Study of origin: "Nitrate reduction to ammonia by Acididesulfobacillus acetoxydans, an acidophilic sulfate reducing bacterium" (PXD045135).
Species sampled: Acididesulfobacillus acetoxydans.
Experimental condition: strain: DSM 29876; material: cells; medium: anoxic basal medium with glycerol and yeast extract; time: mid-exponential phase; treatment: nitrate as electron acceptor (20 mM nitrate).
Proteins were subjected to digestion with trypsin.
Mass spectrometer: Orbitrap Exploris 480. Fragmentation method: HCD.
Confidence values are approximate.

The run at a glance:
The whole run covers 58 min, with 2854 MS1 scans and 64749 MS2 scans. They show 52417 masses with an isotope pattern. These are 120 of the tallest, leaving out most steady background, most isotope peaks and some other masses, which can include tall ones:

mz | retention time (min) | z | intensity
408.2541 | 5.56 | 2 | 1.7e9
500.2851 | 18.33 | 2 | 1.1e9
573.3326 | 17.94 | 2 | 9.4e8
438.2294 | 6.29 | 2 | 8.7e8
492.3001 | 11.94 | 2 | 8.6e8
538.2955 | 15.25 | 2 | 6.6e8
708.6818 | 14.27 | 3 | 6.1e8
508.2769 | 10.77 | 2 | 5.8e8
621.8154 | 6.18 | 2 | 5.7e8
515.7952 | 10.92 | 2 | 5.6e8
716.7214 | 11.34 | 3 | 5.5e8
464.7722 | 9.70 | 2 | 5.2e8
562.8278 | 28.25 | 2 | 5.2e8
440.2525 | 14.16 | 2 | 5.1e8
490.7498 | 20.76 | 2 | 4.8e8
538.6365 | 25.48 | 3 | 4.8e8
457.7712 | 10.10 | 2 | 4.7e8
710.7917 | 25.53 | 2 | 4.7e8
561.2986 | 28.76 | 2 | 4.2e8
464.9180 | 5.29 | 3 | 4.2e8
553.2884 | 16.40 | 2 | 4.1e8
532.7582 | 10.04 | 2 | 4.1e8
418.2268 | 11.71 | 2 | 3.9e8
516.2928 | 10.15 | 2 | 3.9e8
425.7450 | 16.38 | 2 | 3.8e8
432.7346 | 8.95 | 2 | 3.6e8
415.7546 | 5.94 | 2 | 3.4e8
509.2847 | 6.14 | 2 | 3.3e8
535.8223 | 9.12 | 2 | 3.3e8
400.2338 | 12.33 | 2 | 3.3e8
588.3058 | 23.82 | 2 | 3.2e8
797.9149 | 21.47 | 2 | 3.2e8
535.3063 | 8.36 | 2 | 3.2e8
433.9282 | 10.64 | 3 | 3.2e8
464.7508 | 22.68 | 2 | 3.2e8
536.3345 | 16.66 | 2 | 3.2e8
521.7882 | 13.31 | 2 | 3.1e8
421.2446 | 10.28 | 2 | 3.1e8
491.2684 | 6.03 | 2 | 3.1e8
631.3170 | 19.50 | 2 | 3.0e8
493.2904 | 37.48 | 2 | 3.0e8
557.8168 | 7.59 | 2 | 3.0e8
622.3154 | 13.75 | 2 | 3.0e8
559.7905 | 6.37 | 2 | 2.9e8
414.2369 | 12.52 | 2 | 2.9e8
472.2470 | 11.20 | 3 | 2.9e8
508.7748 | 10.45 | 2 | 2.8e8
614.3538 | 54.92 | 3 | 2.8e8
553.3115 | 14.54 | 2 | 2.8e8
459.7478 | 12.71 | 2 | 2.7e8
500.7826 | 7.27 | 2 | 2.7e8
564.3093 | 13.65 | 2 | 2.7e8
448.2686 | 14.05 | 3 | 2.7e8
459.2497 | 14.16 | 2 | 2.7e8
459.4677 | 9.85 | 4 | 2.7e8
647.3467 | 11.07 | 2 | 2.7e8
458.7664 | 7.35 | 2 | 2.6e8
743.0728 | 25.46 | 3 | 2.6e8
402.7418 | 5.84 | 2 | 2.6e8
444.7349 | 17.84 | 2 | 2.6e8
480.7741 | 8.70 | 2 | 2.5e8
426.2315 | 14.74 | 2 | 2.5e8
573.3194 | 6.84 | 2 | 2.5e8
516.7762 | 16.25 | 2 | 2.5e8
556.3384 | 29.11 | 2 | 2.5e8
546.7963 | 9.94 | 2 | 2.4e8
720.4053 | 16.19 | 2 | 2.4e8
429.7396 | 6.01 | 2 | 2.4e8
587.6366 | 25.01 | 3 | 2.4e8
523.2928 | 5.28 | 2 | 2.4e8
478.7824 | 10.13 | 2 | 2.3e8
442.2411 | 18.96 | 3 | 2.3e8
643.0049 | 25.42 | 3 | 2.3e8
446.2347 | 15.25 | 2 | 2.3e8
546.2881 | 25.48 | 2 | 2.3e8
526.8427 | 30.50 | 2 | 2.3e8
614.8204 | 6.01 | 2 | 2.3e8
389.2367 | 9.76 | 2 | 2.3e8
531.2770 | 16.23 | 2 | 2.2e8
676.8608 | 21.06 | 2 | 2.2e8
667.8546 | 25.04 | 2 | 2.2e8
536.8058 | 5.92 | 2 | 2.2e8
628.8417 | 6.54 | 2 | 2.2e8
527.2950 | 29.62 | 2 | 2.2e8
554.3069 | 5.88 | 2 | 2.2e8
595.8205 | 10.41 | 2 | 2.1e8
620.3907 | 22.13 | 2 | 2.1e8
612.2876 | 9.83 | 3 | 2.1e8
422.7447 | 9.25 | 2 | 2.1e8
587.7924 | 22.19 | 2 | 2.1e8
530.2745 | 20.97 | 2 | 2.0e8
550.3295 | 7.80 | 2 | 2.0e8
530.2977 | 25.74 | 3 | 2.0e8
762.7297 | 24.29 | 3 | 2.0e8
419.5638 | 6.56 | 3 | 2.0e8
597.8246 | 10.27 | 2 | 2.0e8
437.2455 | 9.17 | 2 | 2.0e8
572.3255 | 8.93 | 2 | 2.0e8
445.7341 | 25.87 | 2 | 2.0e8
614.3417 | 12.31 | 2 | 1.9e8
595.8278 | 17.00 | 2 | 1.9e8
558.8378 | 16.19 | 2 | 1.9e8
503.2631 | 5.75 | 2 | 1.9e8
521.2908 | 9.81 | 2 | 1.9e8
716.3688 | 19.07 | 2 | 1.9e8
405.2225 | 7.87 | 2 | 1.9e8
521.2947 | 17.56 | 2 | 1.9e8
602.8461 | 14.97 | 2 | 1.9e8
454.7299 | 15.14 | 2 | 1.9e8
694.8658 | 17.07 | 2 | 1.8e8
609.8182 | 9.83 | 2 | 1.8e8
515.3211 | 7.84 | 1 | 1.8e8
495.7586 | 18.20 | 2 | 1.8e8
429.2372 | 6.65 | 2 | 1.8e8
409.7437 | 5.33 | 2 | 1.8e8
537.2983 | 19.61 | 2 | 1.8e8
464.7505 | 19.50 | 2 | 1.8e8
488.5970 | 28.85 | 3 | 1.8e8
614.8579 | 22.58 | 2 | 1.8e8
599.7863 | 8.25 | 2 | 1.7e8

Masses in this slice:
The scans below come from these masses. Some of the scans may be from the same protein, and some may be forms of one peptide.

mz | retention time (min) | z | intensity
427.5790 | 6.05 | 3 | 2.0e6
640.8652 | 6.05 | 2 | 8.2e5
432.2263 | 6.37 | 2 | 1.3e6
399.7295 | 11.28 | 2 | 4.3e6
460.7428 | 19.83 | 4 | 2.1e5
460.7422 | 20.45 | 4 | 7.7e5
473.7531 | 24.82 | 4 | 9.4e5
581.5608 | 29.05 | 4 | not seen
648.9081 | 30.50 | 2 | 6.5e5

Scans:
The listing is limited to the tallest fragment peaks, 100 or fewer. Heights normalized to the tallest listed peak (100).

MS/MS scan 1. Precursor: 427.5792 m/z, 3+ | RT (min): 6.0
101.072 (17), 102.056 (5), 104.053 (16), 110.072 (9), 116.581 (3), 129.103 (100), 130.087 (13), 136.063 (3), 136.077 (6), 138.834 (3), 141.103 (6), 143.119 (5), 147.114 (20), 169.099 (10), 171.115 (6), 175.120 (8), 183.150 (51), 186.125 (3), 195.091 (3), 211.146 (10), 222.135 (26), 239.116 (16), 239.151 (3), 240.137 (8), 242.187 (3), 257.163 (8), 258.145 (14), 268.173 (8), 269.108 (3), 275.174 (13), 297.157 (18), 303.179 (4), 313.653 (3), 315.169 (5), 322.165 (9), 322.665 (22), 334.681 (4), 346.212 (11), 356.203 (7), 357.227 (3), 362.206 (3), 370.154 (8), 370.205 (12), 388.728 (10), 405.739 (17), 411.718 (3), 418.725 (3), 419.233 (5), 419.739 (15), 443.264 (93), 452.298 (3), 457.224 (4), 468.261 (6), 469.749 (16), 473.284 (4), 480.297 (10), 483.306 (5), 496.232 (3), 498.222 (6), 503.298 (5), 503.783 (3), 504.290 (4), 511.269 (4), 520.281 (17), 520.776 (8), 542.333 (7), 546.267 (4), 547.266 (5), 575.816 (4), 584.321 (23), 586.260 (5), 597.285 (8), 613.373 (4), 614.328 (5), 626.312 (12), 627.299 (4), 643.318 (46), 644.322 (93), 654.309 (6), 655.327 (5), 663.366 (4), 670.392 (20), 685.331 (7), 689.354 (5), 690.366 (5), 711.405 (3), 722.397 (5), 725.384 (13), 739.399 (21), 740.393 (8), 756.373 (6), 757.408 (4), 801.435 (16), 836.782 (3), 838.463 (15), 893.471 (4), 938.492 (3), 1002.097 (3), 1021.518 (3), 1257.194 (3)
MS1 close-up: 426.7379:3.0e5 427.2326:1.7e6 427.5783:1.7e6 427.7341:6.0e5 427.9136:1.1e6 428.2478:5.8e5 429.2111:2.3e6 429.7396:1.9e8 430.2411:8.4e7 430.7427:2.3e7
Assignments: 147.114 = y1 +K, 275.174 = y2 +Q, 346.212 = y3 +A, 443.264 = y4 +P, 222.135 = y4^2, 542.333 = y5 +V, 613.373 = y6 +A, 670.392 = y7 +G, 801.435 = y8 +M, 938.492 = y9 +H, 469.749 = y9^2, 520.281 = y10^2 +T, 584.321 = y11^2 +K, 242.187 = b2 +LK, 480.297 = b4 +TH, 334.681 = b6^2 +MG, 739.399 = b7 +A, 370.205 = b7^2, 838.463 = b8 +V, 419.739 = b8^2, 468.261 = b9^2 +P, 503.783 = b10^2 +A, 129.103 = y1-H2O, 130.087 = y1-NH3, 257.163 = y2-H2O, 258.145 = y2-NH3, 1021.518 = y10-H2O, 511.269 = y10-H2O^2, 575.816 = y11-NH3^2, 452.298 = a4, 711.405 = a7, 297.157 = int PAQ, 370.154 = int THM, 101.072 = imm(Q), 104.053 = imm(M), 110.072 = imm(H)
Proposed peptide: LKTHMGAVPAQK
Estimated confidence: 99%

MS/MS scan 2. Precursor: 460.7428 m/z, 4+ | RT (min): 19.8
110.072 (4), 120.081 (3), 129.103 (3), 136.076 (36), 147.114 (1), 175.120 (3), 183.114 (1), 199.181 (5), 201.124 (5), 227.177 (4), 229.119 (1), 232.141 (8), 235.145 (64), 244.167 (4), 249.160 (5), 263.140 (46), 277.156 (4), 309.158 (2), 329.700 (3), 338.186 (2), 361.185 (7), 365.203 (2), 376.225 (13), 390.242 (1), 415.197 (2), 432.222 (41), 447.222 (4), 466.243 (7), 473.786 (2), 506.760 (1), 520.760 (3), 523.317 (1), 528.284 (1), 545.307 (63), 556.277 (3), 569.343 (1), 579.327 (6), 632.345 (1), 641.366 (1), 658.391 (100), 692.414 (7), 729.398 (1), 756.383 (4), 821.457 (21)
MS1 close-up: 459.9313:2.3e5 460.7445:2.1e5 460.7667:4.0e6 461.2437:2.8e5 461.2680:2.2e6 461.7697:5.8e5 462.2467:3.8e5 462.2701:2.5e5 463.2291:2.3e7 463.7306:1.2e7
Assignments: 147.114 = y1 +K, 244.167 = y2 +P, 632.345 = y6, 729.398 = y7 +P, 365.203 = y7^2, 756.383 = b6, 447.222 = b7^2 +H, 520.760 = b8^2 +F, 556.277 = b9^2 +A, 129.103 = y1-H2O, 110.072 = imm(H), 120.081 = imm(F), 136.076 = imm(Y)
Proposed peptide: RYIGEHHFAPGSMLPK
Estimated confidence: 90%
Probably co-isolated: VYLLAEGR (2+), giving 175.120 = y1, 232.141 = y2, 263.140 = b2, 361.185 = y3, 376.225 = b3, 432.222 = y4, 545.307 = y5, 658.391 = y6, 821.457 = y7

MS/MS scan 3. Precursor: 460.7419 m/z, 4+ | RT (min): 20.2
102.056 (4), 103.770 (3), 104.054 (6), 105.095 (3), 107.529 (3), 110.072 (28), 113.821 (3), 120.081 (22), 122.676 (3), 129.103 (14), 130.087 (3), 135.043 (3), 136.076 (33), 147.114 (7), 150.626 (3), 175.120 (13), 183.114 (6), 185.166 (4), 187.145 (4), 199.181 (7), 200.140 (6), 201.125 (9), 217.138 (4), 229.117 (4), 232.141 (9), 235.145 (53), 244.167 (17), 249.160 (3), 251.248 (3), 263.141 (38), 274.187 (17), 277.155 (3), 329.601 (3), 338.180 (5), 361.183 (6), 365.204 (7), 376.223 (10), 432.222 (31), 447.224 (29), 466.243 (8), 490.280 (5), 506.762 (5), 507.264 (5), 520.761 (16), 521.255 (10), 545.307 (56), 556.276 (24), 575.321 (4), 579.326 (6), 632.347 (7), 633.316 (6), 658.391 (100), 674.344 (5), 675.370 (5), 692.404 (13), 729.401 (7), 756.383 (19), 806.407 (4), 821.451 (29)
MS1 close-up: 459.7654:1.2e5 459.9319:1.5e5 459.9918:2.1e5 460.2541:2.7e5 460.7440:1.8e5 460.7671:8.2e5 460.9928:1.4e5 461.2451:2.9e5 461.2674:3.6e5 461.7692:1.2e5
Same precursor as scan 2 and at about the same time. Recurring here: that scan's b7^2, b8^2, b9^2, y1, y2, y6, y7 and y7^2.
Assignments: 147.114 = y1 +K, 244.167 = y2 +P, 575.321 = y5 +SML, 632.347 = y6 +G, 729.401 = y7 +P, 365.204 = y7^2, 490.280 = b4, 756.383 = b6 +EH, 447.224 = b7^2 +H, 520.761 = b8^2 +F, 556.276 = b9^2 +A, 633.316 = b11^2 +PG, 129.103 = y1-H2O, 130.087 = y1-NH3, 102.056 = imm(E), 104.054 = imm(M), 110.072 = imm(H), 120.081 = imm(F), 136.076 = imm(Y)
Proposed peptide: RYIGEHHFAPGSMLPK
Estimated confidence: 99%
Probably co-isolated: VYLLAEGR (2+), giving 175.120 = y1, 232.141 = y2, 263.141 = b2, 361.183 = y3, 376.223 = b3, 432.222 = y4, 545.307 = y5, 658.391 = y6, 821.451 = y7

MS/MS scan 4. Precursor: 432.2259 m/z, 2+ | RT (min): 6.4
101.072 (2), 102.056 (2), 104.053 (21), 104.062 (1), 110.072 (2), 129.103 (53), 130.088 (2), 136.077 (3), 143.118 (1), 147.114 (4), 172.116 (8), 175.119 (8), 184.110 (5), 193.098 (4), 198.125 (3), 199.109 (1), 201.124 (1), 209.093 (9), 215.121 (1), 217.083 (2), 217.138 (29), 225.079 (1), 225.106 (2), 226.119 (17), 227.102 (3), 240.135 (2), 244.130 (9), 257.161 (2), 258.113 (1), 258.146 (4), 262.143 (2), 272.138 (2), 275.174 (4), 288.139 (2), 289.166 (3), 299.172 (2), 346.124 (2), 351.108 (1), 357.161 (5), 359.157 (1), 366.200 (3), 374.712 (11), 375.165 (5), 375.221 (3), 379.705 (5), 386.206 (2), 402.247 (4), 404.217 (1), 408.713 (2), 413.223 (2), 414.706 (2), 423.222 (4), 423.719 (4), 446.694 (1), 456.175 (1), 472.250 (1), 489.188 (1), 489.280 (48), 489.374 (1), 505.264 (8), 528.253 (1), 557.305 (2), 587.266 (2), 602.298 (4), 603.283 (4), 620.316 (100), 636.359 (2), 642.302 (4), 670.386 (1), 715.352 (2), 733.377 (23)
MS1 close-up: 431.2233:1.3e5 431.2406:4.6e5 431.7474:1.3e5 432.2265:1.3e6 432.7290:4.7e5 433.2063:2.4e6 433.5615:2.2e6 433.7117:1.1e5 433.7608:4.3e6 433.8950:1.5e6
Assignments: 175.119 = y1 +R, 289.166 = y2 +N, 402.247 = y3 +L, 489.280 = y4 +S, 620.316 = y5 +M, 244.130 = b3 +TAA, 375.165 = b4 +M, 272.138 = y2-NH3, 472.250 = y4-NH3, 226.119 = b3-H2O, 357.161 = b4-H2O, 423.222 = p-H2O^2, 201.124 = int SL, 104.053 = imm(M)
Proposed peptide: TAAMSLNR
Estimated confidence: 99%

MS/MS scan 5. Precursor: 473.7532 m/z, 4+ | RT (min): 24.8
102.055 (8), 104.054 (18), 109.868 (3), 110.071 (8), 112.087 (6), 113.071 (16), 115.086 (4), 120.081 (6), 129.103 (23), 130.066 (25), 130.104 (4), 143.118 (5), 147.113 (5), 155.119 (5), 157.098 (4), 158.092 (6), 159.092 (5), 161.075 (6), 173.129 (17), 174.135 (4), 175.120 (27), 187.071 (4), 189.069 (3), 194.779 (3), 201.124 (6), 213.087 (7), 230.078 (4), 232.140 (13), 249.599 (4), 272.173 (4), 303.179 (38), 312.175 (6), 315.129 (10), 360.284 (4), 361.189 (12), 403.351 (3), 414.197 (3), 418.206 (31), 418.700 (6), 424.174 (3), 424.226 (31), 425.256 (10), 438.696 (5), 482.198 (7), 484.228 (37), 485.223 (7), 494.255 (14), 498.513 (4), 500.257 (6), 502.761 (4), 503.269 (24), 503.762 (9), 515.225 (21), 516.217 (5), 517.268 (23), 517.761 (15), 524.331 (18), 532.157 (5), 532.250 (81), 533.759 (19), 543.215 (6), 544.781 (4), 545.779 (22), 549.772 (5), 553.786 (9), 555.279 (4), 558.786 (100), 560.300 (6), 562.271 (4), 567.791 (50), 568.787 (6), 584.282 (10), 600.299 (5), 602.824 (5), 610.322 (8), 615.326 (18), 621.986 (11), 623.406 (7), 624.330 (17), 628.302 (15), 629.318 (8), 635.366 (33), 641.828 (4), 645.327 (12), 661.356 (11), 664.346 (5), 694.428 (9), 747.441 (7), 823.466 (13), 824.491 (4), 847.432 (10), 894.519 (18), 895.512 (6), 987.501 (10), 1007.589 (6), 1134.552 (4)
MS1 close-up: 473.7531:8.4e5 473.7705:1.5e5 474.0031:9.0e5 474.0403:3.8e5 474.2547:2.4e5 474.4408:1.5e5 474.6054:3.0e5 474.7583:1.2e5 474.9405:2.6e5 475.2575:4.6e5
Assignments: 175.120 = y1 +R, 232.140 = y2 +G, 303.179 = y3 +A, 418.206 = y4 +D, 532.250 = y5 +N, 645.327 = y6 +I, 629.318 = y11^2, 635.366 = b5, 847.432 = b7 +PD, 424.226 = b7^2, 517.268 = b8^2 +W, 567.791 = b9^2 +T, 624.330 = b10^2 +L, 158.092 = y1-NH3, 515.225 = y5-NH3, 628.302 = y6-NH3, 558.786 = b9-H2O^2, 615.326 = b10-H2O^2, 187.071 = int DA, 213.087 = int PD, 230.078 = int ND, 414.197 = int INDA, 102.055 = imm(E), 110.071 = imm(H), 112.087 = imm(R-NH3), 159.092 = imm(W)
Proposed peptide: IRVEHPDWTLINDAGR
Estimated confidence: 99%

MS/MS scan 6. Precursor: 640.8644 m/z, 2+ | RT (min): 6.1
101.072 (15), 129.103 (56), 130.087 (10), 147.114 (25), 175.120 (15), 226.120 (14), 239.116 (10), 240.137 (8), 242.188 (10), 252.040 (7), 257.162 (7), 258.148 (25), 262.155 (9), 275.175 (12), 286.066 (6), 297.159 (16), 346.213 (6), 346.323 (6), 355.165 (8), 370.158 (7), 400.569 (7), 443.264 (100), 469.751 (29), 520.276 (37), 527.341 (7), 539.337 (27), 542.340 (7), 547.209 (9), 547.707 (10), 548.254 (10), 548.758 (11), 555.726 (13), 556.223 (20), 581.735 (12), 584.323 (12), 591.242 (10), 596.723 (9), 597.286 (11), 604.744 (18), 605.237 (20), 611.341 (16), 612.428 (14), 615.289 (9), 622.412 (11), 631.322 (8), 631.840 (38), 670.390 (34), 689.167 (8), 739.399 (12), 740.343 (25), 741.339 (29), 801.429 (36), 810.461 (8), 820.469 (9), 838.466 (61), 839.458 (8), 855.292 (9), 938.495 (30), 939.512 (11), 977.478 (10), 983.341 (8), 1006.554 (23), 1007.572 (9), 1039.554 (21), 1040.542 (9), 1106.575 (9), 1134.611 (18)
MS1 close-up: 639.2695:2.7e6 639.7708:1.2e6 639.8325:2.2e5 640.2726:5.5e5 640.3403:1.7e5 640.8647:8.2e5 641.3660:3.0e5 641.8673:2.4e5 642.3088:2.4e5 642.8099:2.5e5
Same neutral mass as scan 1, at another charge and at about the same time. The peaks in common include scan 1's y4, y5, y7, y8, y9, y9^2, y10^2 and y11^2.
Assignments: 147.114 = y1 +K, 275.175 = y2 +Q, 346.213 = y3 +A, 443.264 = y4 +P, 542.340 = y5 +V, 670.390 = y7 +GA, 801.429 = y8 +M, 938.495 = y9 +H, 469.751 = y9^2, 1039.554 = y10 +T, 520.276 = y10^2, 584.323 = y11^2 +K, 242.188 = b2 +LK, 611.341 = b5 +THM, 739.399 = b7 +GA, 838.466 = b8 +V, 1006.554 = b10 +PA, 1134.611 = b11 +Q, 129.103 = y1-H2O, 130.087 = y1-NH3, 257.162 = y2-H2O, 258.148 = y2-NH3, 820.469 = b8-H2O, 239.116 = int TH, 297.159 = int PAQ, 370.158 = int THM, 101.072 = imm(Q)
Proposed peptide: LKTHMGAVPAQK
Estimated confidence: 99%

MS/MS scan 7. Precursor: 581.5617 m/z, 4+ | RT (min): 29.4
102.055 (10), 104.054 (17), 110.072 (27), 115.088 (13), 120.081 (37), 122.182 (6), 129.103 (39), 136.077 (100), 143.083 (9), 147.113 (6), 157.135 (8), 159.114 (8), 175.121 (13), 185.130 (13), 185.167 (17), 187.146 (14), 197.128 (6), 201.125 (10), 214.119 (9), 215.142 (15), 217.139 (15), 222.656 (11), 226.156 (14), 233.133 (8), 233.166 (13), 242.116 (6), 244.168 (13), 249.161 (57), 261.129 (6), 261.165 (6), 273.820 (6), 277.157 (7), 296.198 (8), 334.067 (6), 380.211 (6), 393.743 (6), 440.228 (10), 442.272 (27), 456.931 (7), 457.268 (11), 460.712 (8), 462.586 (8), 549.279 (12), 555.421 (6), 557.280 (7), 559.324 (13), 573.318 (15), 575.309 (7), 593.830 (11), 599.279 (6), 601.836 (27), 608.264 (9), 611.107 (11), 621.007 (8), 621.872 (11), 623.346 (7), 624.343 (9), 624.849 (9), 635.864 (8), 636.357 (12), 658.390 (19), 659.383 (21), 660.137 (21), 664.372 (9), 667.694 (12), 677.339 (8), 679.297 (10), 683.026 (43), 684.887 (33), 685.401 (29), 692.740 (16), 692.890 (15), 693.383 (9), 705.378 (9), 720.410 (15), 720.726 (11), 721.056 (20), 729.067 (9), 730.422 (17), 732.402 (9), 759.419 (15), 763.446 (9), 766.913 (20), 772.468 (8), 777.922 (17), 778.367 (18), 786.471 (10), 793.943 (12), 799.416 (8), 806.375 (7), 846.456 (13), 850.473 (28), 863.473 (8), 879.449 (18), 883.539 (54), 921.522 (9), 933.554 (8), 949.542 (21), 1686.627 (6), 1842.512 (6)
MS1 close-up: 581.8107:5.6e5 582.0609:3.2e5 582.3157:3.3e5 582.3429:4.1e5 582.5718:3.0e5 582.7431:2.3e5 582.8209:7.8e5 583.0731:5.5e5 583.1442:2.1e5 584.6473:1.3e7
Assignments: 175.121 = y1 +R, 559.324 = y5, 658.390 = y6 +V, 786.471 = y7 +K, 393.743 = y7^2, 883.539 = y8 +P, 442.272 = y8^2, 636.357 = y12^2, 684.887 = y13^2 +P, 456.931 = y13^3, 720.410 = y14^2 +A, 793.943 = y15^2 +F, 575.309 = y16^3 +H, 621.007 = y17^3 +H, 683.026 = y19^3 +GE, 720.726 = y20^3 +I, 277.157 = b2 +YI, 249.161 = a2, 242.116 = int PGS, 102.055 = imm(E), 104.054 = imm(M), 110.072 = imm(H), 120.081 = imm(F), 136.077 = imm(Y), 457.268 = y13^3 isotope, 721.056 = y20^3 isotope
Proposed peptide: YIGEHHFAPGSMLPKVEAALR
Estimated confidence: 99%

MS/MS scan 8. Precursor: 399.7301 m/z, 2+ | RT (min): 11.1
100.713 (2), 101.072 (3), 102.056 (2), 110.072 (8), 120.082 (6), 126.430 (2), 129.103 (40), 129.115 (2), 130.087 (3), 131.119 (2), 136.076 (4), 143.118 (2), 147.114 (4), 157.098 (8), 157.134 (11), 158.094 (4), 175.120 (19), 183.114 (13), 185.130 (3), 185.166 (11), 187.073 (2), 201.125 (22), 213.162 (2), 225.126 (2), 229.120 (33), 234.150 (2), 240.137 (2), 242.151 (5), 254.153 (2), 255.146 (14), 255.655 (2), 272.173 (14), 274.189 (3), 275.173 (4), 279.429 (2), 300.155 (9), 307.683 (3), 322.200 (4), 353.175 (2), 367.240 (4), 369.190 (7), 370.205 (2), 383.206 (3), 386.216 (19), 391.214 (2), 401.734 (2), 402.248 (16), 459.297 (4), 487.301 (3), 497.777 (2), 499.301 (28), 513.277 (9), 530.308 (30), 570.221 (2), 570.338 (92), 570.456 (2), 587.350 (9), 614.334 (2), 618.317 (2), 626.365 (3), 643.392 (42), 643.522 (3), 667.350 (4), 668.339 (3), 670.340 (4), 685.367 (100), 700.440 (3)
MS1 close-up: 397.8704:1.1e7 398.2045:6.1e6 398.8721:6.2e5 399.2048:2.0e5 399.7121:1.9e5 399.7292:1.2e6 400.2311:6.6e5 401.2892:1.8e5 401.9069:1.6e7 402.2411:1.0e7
Assignments: 175.120 = y1 +R, 272.173 = y2 +P, 386.216 = y3 +N, 499.301 = y4 +L, 570.338 = y5 +A, 685.367 = y6 +D, 229.120 = b2 +LD, 300.155 = b3 +A, 158.094 = y1-NH3, 255.146 = y2-NH3, 369.190 = y3-NH3, 667.350 = y6-H2O, 668.339 = y6-NH3, 201.125 = a2, 391.214 = p-NH3^2, 157.134 = int AL-CO, 185.130 = int AL, 187.073 = int DA, 129.115 = imm(R)
Proposed peptide: LDALNPR
Estimated confidence: 99%

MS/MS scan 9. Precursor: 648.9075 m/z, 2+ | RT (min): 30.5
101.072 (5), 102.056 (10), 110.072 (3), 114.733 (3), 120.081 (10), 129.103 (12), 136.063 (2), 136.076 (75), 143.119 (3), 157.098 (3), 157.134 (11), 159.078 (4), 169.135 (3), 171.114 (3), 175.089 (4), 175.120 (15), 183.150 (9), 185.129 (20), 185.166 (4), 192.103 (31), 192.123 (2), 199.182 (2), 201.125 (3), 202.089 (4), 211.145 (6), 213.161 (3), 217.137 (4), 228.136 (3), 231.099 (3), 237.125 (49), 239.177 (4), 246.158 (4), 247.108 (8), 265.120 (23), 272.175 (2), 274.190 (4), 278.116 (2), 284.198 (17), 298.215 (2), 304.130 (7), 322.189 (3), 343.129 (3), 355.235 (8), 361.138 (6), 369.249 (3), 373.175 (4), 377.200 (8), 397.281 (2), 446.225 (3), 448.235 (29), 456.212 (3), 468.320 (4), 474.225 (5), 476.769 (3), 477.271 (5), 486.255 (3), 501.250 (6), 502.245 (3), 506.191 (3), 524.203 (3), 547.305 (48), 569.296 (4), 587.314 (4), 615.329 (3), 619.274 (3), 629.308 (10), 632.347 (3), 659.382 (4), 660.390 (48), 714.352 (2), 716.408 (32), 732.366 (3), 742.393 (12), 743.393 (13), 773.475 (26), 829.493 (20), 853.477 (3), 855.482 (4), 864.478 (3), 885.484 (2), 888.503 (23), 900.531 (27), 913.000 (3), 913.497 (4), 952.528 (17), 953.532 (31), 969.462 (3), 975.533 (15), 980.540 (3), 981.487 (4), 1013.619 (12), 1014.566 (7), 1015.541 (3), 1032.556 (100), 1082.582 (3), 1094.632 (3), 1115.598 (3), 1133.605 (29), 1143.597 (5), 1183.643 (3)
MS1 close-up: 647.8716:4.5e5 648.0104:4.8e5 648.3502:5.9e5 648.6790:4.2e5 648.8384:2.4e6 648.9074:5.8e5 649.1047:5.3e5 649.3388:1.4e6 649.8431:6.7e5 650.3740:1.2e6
Assignments: 175.120 = y1 +R, 659.382 = y6, 716.408 = y7 +G, 829.493 = y8 +I, 900.531 = y9 +A, 1013.619 = y10 +I, 185.129 = b2 +LA, 284.198 = b3 +V, 397.281 = b4 +I, 468.320 = b5 +A, 157.134 = a2
Proposed peptide: LAVIAIGGNSLIR
Estimated confidence: 99%
Probably co-isolated: YTGSDLLVAMAR (2+), giving 246.158 = y2, 265.120 = b2, 377.200 = y3, 448.235 = y4, 524.203 = b5, 547.305 = y5, 660.390 = y6, 773.475 = y7, 888.503 = y8, 975.533 = y9, 1032.556 = y10, 1133.605 = y11

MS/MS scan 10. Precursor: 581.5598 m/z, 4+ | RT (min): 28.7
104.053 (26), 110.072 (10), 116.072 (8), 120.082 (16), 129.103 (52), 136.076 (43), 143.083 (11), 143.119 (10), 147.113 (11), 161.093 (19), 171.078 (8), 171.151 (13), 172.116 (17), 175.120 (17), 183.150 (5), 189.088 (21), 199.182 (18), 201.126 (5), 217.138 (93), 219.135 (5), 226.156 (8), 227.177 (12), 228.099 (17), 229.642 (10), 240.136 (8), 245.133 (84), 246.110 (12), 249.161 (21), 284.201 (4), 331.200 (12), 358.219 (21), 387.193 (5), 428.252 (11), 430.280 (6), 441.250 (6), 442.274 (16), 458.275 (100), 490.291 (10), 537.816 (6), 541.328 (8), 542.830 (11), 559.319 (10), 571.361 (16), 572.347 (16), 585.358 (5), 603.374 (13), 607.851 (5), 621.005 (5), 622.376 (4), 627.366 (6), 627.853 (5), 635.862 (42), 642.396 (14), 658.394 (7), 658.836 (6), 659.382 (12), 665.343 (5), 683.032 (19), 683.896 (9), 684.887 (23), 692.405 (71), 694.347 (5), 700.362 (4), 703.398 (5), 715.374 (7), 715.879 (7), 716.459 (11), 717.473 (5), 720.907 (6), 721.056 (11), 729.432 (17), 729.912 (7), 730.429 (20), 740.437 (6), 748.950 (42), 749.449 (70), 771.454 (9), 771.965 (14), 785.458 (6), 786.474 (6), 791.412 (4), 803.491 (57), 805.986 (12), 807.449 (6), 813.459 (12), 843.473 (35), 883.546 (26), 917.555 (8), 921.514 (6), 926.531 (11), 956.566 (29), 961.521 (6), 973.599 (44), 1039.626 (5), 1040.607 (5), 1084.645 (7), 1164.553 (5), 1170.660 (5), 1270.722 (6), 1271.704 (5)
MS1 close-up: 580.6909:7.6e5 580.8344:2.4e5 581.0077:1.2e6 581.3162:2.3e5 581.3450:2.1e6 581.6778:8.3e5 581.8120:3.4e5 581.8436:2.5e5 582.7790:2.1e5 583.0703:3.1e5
The same precursor as scan 7. Shared peaks include that scan's y5, y6, y7, y8, y8^2, y13^2, y17^3 and y19^3.
Assignments: 175.120 = y1 +R, 430.280 = y4 +AAL, 559.319 = y5 +E, 658.394 = y6 +V, 786.474 = y7 +K, 883.546 = y8 +P, 442.274 = y8^2, 607.851 = y11^2 +SML, 1271.704 = y12 +G, 684.887 = y13^2 +P, 621.005 = y17^3, 683.032 = y19^3 +GE, 490.291 = y9-NH3^2, 627.366 = y12-H2O^2, 627.853 = y12-NH3^2, 249.161 = a2, 104.053 = imm(M), 110.072 = imm(H), 120.082 = imm(F), 136.076 = imm(Y)
Proposed peptide: YIGEHHFAPGSMLPKVEAALR
Estimated confidence: 99%
Probably co-isolated: MLIIGEKLNSAIPSVR (3+), giving 245.133 = b2, 358.219 = b3, 458.275 = y4, 571.361 = y5, 642.396 = y6, 729.432 = y7, 785.458 = b7, 843.473 = y8, 1170.660 = b11, 1270.722 = y12

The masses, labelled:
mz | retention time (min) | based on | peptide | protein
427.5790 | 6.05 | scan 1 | LKTHMGAVPAQK | MotA/TolQ/ExbB proton channel family (A0A8S0WI96)
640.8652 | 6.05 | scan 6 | LKTHMGAVPAQK | MotA/TolQ/ExbB proton channel family (A0A8S0WI96)
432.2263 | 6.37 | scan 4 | TAAMSLNR | 4-hydroxybenzoate polyprenyltransferase (A0A8S0WYZ2)
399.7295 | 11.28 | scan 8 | LDALNPR | 4-hydroxybenzoate polyprenyltransferase (A0A8S0WYZ2)
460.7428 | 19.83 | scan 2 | RYIGEHHFAPGSMLPK | Carbamate kinase (A0A8S0XD03)
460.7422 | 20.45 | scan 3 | RYIGEHHFAPGSMLPK | Carbamate kinase (A0A8S0XD03)
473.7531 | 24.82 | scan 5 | IRVEHPDWTLINDAGR | Carbamate kinase (A0A8S0XD03)
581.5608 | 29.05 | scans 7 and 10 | YIGEHHFAPGSMLPKVEAALR | Carbamate kinase (A0A8S0XD03)
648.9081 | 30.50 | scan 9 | LAVIAIGGNSLIR | Carbamate kinase (A0A8S0XD03)

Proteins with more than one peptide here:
- Scans 2, 3, 5, 7, 9 and 10: 4 peptides of Carbamate kinase (DEACI_0288, A0A8S0XD03). These scans cover residues 3-15, 144-159 and 263-284 of its 317 residues.
- Scans 4 and 8: 2 peptides of 4-hydroxybenzoate polyprenyltransferase (DEACI_2409, A0A8S0WYZ2). These scans cover residues 52-59 and 65-71 of its 285 residues.